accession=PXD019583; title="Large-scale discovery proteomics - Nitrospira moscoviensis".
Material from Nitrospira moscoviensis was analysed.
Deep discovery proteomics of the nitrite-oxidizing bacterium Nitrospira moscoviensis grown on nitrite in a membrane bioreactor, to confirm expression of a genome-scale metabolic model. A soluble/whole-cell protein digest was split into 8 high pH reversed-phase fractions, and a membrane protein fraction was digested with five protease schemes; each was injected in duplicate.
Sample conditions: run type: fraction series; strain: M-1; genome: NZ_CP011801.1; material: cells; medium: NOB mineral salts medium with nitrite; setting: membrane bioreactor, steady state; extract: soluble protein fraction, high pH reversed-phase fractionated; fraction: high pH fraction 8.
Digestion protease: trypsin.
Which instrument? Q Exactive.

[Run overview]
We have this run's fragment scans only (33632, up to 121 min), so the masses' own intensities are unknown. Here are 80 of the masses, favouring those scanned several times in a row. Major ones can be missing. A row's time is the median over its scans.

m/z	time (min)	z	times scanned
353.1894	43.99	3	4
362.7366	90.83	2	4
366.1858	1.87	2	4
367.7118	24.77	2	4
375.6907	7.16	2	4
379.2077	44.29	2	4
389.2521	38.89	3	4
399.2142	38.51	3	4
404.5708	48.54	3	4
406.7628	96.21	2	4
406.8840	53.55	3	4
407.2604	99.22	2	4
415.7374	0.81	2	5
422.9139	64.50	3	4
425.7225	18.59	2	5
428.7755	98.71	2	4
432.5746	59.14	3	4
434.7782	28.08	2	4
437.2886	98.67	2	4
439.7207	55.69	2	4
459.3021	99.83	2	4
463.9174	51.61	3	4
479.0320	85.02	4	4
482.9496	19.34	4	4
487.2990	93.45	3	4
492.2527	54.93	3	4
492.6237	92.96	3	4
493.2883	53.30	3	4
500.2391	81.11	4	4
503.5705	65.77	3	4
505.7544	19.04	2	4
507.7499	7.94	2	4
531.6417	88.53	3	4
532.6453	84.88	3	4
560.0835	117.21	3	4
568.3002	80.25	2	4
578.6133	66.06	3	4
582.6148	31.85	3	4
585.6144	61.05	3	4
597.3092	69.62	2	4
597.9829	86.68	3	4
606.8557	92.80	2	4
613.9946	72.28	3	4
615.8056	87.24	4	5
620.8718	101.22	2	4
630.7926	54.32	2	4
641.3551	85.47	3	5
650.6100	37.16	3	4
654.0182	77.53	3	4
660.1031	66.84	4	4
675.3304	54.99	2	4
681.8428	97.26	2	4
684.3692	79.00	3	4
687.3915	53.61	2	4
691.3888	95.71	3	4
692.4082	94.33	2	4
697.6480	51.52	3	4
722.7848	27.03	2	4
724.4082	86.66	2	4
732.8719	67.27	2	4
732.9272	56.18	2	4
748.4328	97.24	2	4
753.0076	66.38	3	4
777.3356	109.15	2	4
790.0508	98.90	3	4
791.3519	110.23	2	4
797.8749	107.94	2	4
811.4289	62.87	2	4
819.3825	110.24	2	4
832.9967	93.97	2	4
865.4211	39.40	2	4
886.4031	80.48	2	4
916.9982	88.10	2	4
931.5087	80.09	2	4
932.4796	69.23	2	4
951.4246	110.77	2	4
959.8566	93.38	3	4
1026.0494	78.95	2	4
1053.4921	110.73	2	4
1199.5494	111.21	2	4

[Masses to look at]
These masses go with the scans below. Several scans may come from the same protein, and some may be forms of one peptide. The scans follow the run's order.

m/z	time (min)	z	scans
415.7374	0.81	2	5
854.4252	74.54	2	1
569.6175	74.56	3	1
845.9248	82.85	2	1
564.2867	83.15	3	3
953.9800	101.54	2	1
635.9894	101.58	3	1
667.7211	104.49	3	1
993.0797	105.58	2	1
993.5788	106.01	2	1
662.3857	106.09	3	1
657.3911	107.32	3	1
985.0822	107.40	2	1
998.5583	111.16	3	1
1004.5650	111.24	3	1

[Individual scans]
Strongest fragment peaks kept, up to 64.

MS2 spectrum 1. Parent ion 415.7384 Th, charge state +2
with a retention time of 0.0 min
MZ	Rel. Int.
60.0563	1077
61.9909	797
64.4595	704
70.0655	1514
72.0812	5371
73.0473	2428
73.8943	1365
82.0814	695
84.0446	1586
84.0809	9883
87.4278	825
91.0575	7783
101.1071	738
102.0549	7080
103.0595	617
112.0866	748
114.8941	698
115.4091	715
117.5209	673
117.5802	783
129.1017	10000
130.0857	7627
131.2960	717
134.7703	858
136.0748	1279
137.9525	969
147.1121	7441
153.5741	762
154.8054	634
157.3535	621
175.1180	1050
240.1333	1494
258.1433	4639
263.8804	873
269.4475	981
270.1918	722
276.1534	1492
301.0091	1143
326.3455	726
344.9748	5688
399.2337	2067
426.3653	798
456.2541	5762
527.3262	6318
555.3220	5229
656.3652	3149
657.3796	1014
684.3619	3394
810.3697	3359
Top candidate: RIEGVEK (0.99)
Source protein: Uncharacterized protein (NITMOv2_0732, A0A0K2G884)
Interpreted peaks:
72.0812  Imm-V
84.0446  Imm-E-H2O
84.0809  Imm-K-NH3
101.1071  Imm-K
102.0549  Imm-E
103.0595  Imm-E isotope
112.0866  Imm-R-NH3
129.1017  y1-H2O
130.0857  y1-NH3
147.1121  y1
258.1433  y2-H2O
270.1918  b2
276.1534  y2
399.2337  b3
456.2541  b4
527.3262  a5
555.3220  b5
656.3652  y6-H2O
684.3619  b6

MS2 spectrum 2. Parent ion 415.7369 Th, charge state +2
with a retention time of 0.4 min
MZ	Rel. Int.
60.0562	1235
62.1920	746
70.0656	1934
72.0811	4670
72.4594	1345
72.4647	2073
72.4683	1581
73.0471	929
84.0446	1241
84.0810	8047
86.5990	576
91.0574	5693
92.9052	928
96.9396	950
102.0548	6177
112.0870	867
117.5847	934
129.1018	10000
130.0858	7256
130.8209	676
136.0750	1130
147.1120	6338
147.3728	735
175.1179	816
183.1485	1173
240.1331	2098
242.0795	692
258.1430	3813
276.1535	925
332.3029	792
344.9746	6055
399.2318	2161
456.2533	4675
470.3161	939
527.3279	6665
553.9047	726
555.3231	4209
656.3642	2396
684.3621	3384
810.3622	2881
The same precursor as scan 1 and at about the same time. The peaks in common include that scan's b3, b4, b5, b6, y1 and y2.
Top candidate: RIEGVEK (0.95)
Source protein: Uncharacterized protein (NITMOv2_0732, A0A0K2G884)
Interpreted peaks:
72.0811  Imm-V
84.0446  Imm-E-H2O
84.0810  Imm-K-NH3
102.0548  Imm-E
112.0870  Imm-R-NH3
129.1018  y1-H2O
130.0858  y1-NH3
147.1120  y1
258.1430  y2-H2O
276.1535  y2
399.2318  b3
456.2533  b4
527.3279  a5
555.3231  b5
656.3642  a6
684.3621  b6

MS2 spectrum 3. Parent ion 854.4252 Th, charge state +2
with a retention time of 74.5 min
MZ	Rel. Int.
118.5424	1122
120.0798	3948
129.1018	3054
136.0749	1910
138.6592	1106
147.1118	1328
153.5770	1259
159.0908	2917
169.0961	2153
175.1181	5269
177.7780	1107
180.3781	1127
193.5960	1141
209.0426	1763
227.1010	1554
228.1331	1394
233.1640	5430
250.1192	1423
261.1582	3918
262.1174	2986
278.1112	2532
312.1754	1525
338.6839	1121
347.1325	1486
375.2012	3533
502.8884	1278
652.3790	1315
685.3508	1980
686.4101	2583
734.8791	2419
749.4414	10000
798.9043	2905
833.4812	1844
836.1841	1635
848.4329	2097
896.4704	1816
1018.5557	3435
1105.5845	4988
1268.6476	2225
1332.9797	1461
Top candidate: IFNYSWM(+15.99)PLNLHR as its M+1 isotope (0.99)
Source protein: Uncharacterized protein (NITMOv2_0732, A0A0K2G884)
Interpreted peaks:
120.0798  Imm-F
136.0749  Imm-Y
159.0908  Imm-W
175.1181  y1
228.1331  LN internal
233.1640  a2
250.1192  NY-CO internal
261.1582  b2
262.1174  FN internal
278.1112  NY internal
312.1754  y2
375.2012  b3
652.3790  y5
749.4414  y6
896.4704  y7
1018.5557  y8-CH4SO
1105.5845  y9-CH4SO
1268.6476  y10-CH4SO

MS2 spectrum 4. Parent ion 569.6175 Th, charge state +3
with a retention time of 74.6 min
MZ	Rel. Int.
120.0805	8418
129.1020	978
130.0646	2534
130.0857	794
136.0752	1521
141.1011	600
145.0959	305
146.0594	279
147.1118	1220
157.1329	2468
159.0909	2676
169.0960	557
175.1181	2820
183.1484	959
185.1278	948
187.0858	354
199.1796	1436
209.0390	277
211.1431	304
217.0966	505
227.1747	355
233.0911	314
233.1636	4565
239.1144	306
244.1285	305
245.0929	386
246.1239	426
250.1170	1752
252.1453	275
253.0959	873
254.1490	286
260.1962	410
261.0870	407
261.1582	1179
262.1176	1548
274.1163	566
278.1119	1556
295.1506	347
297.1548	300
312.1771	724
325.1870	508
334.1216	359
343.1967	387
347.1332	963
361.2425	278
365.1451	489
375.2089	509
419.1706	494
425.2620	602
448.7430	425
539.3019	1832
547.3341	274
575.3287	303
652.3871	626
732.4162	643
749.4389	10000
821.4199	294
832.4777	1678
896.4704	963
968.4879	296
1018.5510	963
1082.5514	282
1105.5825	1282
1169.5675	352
Top candidate: IFNYSWM(+15.99)PLNLHR (0.99)
Source protein: Uncharacterized protein (NITMOv2_0732, A0A0K2G884)
Interpreted peaks:
120.0805  Imm-F
136.0752  Imm-Y
159.0909  Imm-W
175.1181  y1
183.1484  PL-CO internal
211.1431  PL internal
233.1636  a2
245.0929  M(+15.99)P internal
246.1239  SW-CO internal
250.1170  NY-CO internal
261.1582  b2
262.1176  FN internal
274.1163  SW internal
278.1119  NY internal
295.1506  y2-NH3
312.1771  y2
325.1870  PLN internal
334.1216  WM(+15.99) internal
347.1332  NYS-H2O internal
365.1451  NYS internal
425.2620  y3
448.7430  y7^2
539.3019  y4
575.3287  PLNLH internal
652.3871  y5
732.4162  y6-NH3
749.4389  y6
832.4777  y7-CH4SO
896.4704  y7
1018.5510  y8-CH4SO
1082.5514  y8
1105.5825  y9-CH4SO

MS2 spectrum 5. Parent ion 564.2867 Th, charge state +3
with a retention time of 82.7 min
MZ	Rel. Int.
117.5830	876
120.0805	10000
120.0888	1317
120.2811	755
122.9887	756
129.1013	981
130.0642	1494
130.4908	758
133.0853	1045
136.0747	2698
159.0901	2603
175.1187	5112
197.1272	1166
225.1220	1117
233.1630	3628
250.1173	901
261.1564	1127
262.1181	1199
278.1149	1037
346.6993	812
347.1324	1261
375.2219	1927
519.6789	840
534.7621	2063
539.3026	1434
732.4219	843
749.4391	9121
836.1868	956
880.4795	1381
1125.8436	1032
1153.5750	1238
Against scan 4, the neutral mass is about 15.99 Da lighter. Recurring here: scan 4's b2, y1, y4 and y6. Moved by the same mass: that scan's y7 to 880.4795.
Top candidate: IFNYSWMPLNLHR (0.99)
Source protein: Uncharacterized protein (NITMOv2_0732, A0A0K2G884)
Interpreted peaks:
120.0805  Imm-F
136.0747  Imm-Y
159.0901  Imm-W
175.1187  y1
233.1630  a2
250.1173  NY-CO internal
261.1564  b2
262.1181  FN internal
278.1149  NY internal
375.2219  y6^2
539.3026  y4
732.4219  y6-NH3
749.4391  y6
880.4795  y7
1153.5750  y9

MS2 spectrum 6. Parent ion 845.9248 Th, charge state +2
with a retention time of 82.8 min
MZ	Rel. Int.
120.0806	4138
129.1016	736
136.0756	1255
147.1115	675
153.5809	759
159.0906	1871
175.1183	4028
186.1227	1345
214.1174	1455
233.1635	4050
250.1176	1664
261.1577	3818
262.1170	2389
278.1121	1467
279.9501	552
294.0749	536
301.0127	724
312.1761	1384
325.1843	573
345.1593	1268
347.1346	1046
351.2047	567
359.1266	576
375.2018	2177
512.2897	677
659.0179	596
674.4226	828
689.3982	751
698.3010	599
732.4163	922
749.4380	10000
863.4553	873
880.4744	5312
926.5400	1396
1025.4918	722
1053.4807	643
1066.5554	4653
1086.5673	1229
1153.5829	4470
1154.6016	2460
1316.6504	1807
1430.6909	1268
The same neutral mass as scan 5, in a different charge state and at about the same time. The peaks in common include scan 5's b2, y1, y6, y7 and y9.
Top candidate: IFNYSWMPLNLHR (0.99)
Source protein: Uncharacterized protein (NITMOv2_0732, A0A0K2G884)
Interpreted peaks:
120.0806  Imm-F
136.0756  Imm-Y
159.0906  Imm-W
175.1183  y1
233.1635  a2
250.1176  NY-CO internal
261.1577  b2
262.1170  FN internal
278.1121  NY internal
312.1761  y2
325.1843  PLN internal
375.2018  b3
732.4163  y6-NH3
749.4380  y6
863.4553  y7-NH3
880.4744  y7
1066.5554  y8
1153.5829  y9
1316.6504  y10
1430.6909  y11

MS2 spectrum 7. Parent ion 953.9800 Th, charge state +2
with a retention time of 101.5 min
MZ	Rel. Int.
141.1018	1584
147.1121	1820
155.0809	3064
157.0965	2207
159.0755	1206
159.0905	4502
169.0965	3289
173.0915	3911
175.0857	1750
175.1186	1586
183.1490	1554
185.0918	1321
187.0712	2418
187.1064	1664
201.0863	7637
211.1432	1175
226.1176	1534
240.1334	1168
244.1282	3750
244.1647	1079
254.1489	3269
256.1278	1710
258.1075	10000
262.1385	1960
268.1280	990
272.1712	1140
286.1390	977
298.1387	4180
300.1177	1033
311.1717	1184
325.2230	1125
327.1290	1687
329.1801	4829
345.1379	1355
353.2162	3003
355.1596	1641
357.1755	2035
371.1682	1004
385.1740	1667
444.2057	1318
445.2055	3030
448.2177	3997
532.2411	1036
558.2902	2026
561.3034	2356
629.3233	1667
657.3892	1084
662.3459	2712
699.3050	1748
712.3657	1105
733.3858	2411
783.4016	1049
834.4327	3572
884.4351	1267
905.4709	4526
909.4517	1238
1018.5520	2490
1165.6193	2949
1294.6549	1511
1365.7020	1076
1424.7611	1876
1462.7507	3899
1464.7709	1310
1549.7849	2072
Top candidate: AEGVSPAEFLATATLWDK as its M+1 isotope (0.99)
Source protein: Uncharacterized protein (NITMOv2_0732, A0A0K2G884)
Interpreted peaks:
141.1018  PA-CO internal
147.1121  y1
157.0965  GV internal
159.0755  EG-CO internal
159.0905  Imm-W
169.0965  PA internal
173.0915  a2
185.0918  SP internal
187.0712  EG internal
187.1064  VS internal
201.0863  b2
244.1282  y2-H2O
256.1278  SPA internal
258.1075  b3
262.1385  y2
268.1280  EGV-H2O internal
286.1390  EGV internal
298.1387  PAE internal
329.1801  a4
357.1755  b4
444.2057  b5
445.2055  PAEF internal
448.2177  y3
558.2902  PAEFL internal
561.3034  y4
629.3233  PAEFLA internal
662.3459  y5
733.3858  y6
834.4327  y7
905.4709  y8
909.4517  y17-NH3^2
1018.5520  y9
1165.6193  y10
1294.6549  y11
1365.7020  y12
1462.7507  y13
1549.7849  y14

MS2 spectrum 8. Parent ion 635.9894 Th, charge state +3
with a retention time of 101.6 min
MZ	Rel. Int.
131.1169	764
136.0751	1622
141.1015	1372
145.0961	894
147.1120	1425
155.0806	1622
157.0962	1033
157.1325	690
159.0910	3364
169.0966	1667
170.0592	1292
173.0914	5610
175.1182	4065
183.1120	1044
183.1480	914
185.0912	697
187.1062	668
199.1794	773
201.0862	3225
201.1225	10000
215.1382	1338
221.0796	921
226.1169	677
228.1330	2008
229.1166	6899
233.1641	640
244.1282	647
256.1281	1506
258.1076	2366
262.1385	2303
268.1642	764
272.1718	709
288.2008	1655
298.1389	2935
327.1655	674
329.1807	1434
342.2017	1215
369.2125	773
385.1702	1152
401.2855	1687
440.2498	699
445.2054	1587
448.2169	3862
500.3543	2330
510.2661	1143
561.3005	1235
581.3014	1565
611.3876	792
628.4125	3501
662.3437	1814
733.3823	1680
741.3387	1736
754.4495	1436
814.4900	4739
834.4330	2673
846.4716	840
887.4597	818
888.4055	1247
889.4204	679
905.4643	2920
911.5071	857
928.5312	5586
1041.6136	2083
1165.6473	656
Top candidate: AEGVSPAEFLATATLWDK (0.99)
Source protein: Uncharacterized protein (NITMOv2_0732, A0A0K2G884)
Interpreted peaks:
147.1120  y1
159.0910  Imm-W
173.0914  a2
201.0862  b2
244.1282  y2-H2O
256.1281  SPA internal
258.1076  b3
262.1385  y2
298.1389  PAE internal
385.1702  SPAE internal
445.2054  PAEF internal
448.2169  y3
561.3005  y4
662.3437  y5
733.3823  y6
741.3387  b8
834.4330  y7
887.4597  y8-H2O
888.4055  b9
905.4643  y8

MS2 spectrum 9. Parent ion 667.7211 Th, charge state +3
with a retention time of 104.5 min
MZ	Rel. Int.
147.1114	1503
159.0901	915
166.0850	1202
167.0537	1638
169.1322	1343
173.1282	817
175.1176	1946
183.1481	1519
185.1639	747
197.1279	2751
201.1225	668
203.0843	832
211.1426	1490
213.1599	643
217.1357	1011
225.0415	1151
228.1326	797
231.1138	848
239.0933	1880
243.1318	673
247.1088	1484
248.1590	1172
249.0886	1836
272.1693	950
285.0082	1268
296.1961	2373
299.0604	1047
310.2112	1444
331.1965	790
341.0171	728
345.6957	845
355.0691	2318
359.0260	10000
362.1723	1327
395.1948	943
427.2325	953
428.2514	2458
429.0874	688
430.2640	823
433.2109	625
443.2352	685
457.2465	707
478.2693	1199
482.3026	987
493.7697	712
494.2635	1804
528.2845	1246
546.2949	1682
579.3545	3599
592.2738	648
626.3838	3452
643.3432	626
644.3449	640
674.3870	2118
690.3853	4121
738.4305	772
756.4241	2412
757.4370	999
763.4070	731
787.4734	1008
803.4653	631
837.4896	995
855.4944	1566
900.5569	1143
Top candidate: M(+15.99)TILAPIVMVLLPVVM(+15.99)TK (0.98)
Source protein: Uncharacterized protein (NITMOv2_0732, A0A0K2G884)
Interpreted peaks:
147.1114  y1
248.1590  y2
249.0886  b2
296.1961  PVV internal
310.2112  PIV internal
331.1965  y3-CH4SO
345.6957  y6^2
362.1723  b3
395.1948  y3
430.2640  y4-CH4SO
457.2465  b4-H2O
494.2635  y4
528.2845  b5-H2O
546.2949  b5
626.3838  y6-CH4SO
643.3432  b6
690.3853  y6
738.4305  b7-H2O
756.4241  b7
803.4653  y7
837.4896  b8-H2O
855.4944  b8

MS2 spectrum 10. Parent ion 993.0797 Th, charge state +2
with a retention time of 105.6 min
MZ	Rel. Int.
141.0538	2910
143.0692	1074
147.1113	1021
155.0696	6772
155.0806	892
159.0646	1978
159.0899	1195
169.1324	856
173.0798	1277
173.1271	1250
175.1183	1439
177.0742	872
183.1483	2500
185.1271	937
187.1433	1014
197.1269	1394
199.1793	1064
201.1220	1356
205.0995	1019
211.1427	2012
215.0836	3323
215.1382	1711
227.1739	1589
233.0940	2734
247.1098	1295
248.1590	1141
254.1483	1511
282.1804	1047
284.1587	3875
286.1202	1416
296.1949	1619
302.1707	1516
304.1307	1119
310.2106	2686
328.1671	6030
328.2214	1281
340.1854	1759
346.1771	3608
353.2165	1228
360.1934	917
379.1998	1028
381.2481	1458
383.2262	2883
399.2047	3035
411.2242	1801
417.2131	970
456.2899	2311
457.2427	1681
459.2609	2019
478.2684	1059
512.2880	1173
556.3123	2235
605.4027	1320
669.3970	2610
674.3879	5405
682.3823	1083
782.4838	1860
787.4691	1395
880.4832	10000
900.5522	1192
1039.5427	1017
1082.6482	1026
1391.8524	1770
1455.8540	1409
Against scan 9, the neutral mass is about 16.00 Da lighter. Recurring here: that scan's y1 and y2. Moved by the same mass: that scan's b2 to 233.0940, b3 to 346.1771, y3 to 379.1998, y4 to 478.2684, y6 to 674.3879.
Top candidate: MTILAPIVM(+15.99)VLLPVVMTK (0.99)
Source protein: Uncharacterized protein (NITMOv2_0732, A0A0K2G884)
Interpreted peaks:
147.1113  y1
205.0995  a2
215.0836  b2-H2O
233.0940  b2
248.1590  y2
282.1804  LAP internal
296.1949  PVV internal
310.2106  PIV internal
328.1671  b3-H2O
328.2214  TIL internal
346.1771  b3
360.1934  IVM(+15.99) internal
379.1998  y3
381.2481  APIV internal
457.2427  PIVM(+15.99) internal
459.2609  b4
478.2684  y4
512.2880  b5-H2O
556.3123  PIVM(+15.99)V internal
669.3970  PIVM(+15.99)VL internal
674.3879  y6
787.4691  y7
900.5522  y8
1391.8524  y13-CH4SO
1455.8540  y13

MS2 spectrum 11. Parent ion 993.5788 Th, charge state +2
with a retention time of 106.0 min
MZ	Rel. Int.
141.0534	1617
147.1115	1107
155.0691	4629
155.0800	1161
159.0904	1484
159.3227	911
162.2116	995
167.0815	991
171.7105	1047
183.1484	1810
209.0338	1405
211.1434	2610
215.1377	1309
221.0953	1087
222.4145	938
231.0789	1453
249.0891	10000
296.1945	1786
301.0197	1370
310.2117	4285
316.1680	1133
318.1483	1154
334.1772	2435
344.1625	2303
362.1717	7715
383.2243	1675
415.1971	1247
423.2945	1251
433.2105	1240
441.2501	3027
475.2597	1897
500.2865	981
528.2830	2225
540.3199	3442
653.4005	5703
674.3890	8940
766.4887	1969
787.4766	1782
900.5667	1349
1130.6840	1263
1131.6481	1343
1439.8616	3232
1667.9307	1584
Top candidate: M(+15.99)TILAPIVMVLLPVVMTK as its M+1 isotope (0.99)
Source protein: Uncharacterized protein (NITMOv2_0732, A0A0K2G884)
Interpreted peaks:
147.1115  y1
183.1484  PI-CO internal
211.1434  PI internal
215.1377  TI internal
221.0953  a2
231.0789  b2-H2O
249.0891  b2
296.1945  PVV internal
310.2117  PIV internal
334.1772  a3
344.1625  b3-H2O
362.1717  b3
423.2945  VLLP internal
441.2501  PIVM internal
475.2597  b4
528.2830  b5-H2O
540.3199  PIVMV internal
653.4005  PIVMVL internal
674.3890  y6
787.4766  y7
900.5667  y8
1130.6840  y10
1439.8616  y13

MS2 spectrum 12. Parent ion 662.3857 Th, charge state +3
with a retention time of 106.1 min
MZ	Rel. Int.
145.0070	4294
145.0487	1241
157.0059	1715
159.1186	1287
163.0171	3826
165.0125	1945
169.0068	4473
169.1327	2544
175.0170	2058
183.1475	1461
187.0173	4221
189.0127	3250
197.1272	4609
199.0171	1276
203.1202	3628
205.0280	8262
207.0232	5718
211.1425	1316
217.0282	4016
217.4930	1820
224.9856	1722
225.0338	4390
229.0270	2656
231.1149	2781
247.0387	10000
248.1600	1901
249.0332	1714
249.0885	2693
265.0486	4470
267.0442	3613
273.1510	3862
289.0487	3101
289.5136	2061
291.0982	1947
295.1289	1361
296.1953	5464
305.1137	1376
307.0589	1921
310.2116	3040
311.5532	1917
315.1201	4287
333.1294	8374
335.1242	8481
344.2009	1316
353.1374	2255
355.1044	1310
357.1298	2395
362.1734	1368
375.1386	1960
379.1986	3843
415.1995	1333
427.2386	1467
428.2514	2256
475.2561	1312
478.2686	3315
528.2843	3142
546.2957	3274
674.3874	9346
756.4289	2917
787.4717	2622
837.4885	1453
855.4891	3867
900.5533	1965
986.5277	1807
The same neutral mass as scan 10, at another charge. A modification may sit on another residue here, which would move the fragments between the two sites. Shared peaks include that scan's y2, y3, y4, y6, y7 and y8.
Top candidate: M(+15.99)TILAPIVMVLLPVVMTK (0.90)
Source protein: Uncharacterized protein (NITMOv2_0732, A0A0K2G884)
Interpreted peaks:
248.1600  y2
249.0885  b2
296.1953  PVV internal
310.2116  PIV internal
344.2009  IVM internal
362.1734  b3
379.1986  y3
427.2386  PVVM internal
475.2561  b4
478.2686  y4
528.2843  b5-H2O
546.2957  b5
674.3874  y6
756.4289  b7
787.4717  y7
837.4885  b8-H2O
855.4891  b8
900.5533  y8
986.5277  b9

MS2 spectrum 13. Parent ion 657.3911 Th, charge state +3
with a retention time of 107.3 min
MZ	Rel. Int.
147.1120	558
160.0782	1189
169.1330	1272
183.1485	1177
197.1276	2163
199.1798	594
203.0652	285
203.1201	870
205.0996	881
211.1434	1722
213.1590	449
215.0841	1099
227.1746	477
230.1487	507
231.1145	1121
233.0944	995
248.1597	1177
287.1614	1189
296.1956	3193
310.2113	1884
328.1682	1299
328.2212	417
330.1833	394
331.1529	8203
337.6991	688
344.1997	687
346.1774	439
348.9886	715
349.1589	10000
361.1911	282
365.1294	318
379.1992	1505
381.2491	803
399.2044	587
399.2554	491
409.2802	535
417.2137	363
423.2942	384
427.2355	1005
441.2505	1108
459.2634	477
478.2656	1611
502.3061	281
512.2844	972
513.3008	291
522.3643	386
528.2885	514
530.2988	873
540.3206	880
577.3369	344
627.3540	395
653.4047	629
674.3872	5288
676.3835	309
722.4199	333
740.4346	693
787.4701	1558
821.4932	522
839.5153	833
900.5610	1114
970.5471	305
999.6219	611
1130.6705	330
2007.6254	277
Top candidate: MTILAPIVMVLLPVVMTK as its M+1 isotope (0.99)
Source protein: Uncharacterized protein (NITMOv2_0732, A0A0K2G884)
Interpreted peaks:
147.1120  y1
205.0996  a2
215.0841  b2-H2O
230.1487  y2-H2O
233.0944  b2
248.1597  y2
296.1956  PVV internal
310.2113  PIV internal
328.1682  b3-H2O
328.2212  TIL internal
330.1833  VMV internal
337.6991  y6^2
344.1997  IVM internal
346.1774  b3
361.1911  y3-H2O
379.1992  y3
381.2491  APIV internal
399.2554  TILA internal
409.2802  LPVV internal
423.2942  VLLP internal
427.2355  PVVM internal
441.2505  b4-H2O
459.2634  b4
478.2656  y4
502.3061  a5
512.2844  b5-H2O
530.2988  b5
540.3206  PIVMV internal
577.3369  y5
627.3540  b6
653.4047  PIVMVL internal
674.3872  y6
722.4199  b7-H2O
740.4346  b7
787.4701  y7
821.4932  b8-H2O
900.5610  y8
970.5471  b9
999.6219  y9
1130.6705  y10

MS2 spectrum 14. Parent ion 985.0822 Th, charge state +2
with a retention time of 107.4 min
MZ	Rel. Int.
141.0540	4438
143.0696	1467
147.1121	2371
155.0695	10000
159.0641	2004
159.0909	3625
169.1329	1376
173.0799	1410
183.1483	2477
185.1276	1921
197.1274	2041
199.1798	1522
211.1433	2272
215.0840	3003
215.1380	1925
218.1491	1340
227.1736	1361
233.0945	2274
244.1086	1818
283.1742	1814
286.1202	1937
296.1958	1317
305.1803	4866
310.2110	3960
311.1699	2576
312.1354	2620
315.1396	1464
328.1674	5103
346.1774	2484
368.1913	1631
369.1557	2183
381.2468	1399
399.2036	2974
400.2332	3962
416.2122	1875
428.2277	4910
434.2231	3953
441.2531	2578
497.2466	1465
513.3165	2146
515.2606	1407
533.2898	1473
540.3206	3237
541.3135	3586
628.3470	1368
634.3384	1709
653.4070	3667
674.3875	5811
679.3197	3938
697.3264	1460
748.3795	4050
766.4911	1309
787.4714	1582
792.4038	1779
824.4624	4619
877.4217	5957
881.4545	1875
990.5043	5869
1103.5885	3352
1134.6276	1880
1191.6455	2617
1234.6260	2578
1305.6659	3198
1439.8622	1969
Compared with scan 10, the neutral mass is about 16.00 Da lighter. Shared peaks include that scan's b2, b3, y1, y6 and y7. Moved by the same mass: that scan's y13 to 1439.8622.
Top candidate: MTILAPIVMVLLPVVMTK (0.90)
Source protein: Uncharacterized protein (NITMOv2_0732, A0A0K2G884)
Interpreted peaks:
147.1121  y1
215.0840  b2-H2O
233.0945  b2
328.1674  b3-H2O
346.1774  b3
441.2531  b4-H2O
674.3875  y6
787.4714  y7
1439.8622  y13

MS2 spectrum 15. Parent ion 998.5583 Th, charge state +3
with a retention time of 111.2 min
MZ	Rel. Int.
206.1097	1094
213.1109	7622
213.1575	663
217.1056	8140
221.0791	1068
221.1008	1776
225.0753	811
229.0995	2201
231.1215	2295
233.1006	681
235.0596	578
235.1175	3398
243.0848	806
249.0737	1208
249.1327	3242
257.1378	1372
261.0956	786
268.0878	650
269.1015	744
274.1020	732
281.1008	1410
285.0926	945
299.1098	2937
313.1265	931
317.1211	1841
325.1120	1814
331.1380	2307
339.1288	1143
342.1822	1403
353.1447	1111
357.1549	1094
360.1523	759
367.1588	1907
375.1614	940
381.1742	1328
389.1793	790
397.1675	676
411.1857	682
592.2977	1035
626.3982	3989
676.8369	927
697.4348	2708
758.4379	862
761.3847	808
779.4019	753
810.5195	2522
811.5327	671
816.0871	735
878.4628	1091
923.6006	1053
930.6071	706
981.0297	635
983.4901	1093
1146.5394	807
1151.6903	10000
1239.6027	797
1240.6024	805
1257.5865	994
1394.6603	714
Top candidate: VLTDYPAPDPTSLVFLLPMLLAPAILGR (0.90)
Source protein: Uncharacterized protein (NITMOv2_0732, A0A0K2G884)
Interpreted peaks:
213.1575  b2
342.1822  LPM internal
381.1742  PAPD internal
411.1857  PDPT internal
592.2977  b5
626.3982  y6
697.4348  y7
810.5195  y8
923.6006  y9
1151.6903  y11
1239.6027  b12-H2O
1240.6024  b12-H2O isotope
1257.5865  b12

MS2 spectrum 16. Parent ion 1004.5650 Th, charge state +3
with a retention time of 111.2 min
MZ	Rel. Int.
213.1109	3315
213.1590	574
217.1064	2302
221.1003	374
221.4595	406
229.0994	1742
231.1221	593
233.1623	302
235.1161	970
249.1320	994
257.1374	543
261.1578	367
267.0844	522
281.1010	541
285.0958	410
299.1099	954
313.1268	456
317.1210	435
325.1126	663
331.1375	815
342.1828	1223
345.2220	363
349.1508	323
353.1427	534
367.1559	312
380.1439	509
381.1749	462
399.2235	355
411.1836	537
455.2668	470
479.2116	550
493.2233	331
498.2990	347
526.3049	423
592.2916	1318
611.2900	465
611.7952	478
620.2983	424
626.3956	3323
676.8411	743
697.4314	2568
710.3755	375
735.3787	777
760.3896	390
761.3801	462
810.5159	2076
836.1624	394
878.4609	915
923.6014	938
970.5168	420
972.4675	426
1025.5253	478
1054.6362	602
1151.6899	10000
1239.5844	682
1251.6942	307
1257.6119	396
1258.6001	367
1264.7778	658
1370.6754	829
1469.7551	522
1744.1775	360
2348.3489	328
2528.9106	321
Top candidate: VLTDYPAPDPTSLVFLLPM(+15.99)LLAPAILGR as its M+2 isotope (0.65); or VLTDYPAPDP(+15.99)TSLVFLLPMLLAPAILGR as its M+2 isotope (0.20)
Source protein: Uncharacterized protein (NITMOv2_0732, A0A0K2G884)
Interpreted peaks for the leading candidate:
213.1590  b2
345.2220  y3
380.1439  TDY internal
381.1749  PAPD internal
399.2235  PTSL internal
411.1836  PDPT internal
592.2916  b5
626.3956  y6
697.4314  y7
760.3896  b7
810.5159  y8
923.6014  y9
972.4675  b9
1239.5844  b12-H2O
1257.6119  b12
1370.6754  b13
1469.7551  b14

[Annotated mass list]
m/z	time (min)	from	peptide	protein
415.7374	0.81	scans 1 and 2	RIEGVEK	Uncharacterized protein (A0A0K2G884)
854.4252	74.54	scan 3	IFNYSWM(+15.99)PLNLHR as its M+1 isotope	Uncharacterized protein (A0A0K2G884)
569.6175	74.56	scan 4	IFNYSWM(+15.99)PLNLHR	Uncharacterized protein (A0A0K2G884)
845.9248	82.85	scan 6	IFNYSWMPLNLHR	Uncharacterized protein (A0A0K2G884)
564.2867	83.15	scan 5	IFNYSWMPLNLHR	Uncharacterized protein (A0A0K2G884)
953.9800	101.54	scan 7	AEGVSPAEFLATATLWDK as its M+1 isotope	Uncharacterized protein (A0A0K2G884)
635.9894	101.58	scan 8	AEGVSPAEFLATATLWDK	Uncharacterized protein (A0A0K2G884)
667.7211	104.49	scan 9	M(+15.99)TILAPIVMVLLPVVM(+15.99)TK	Uncharacterized protein (A0A0K2G884)
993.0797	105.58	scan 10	MTILAPIVM(+15.99)VLLPVVMTK	Uncharacterized protein (A0A0K2G884)
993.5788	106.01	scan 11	M(+15.99)TILAPIVMVLLPVVMTK as its M+1 isotope	Uncharacterized protein (A0A0K2G884)
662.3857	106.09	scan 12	M(+15.99)TILAPIVMVLLPVVMTK	Uncharacterized protein (A0A0K2G884)
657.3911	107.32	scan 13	MTILAPIVMVLLPVVMTK as its M+1 isotope	Uncharacterized protein (A0A0K2G884)
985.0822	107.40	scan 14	MTILAPIVMVLLPVVMTK	Uncharacterized protein (A0A0K2G884)
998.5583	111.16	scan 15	VLTDYPAPDPTSLVFLLPMLLAPAILGR	Uncharacterized protein (A0A0K2G884)
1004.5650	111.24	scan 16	VLTDYPAPDPTSLVFLLPM(+15.99)LLAPAILGR as its M+2 isotope (site uncertain)	Uncharacterized protein (A0A0K2G884)

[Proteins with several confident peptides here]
- Scans 1, 2, 3, 4, 5, 6, 7, 8, 9, 10, 11, 12, 13, 14, 15 and 16: 5 peptides of Uncharacterized protein (NITMOv2_0732, A0A0K2G884). These scans cover residues 191-221, 326-332 and 335-380 of its 567 residues.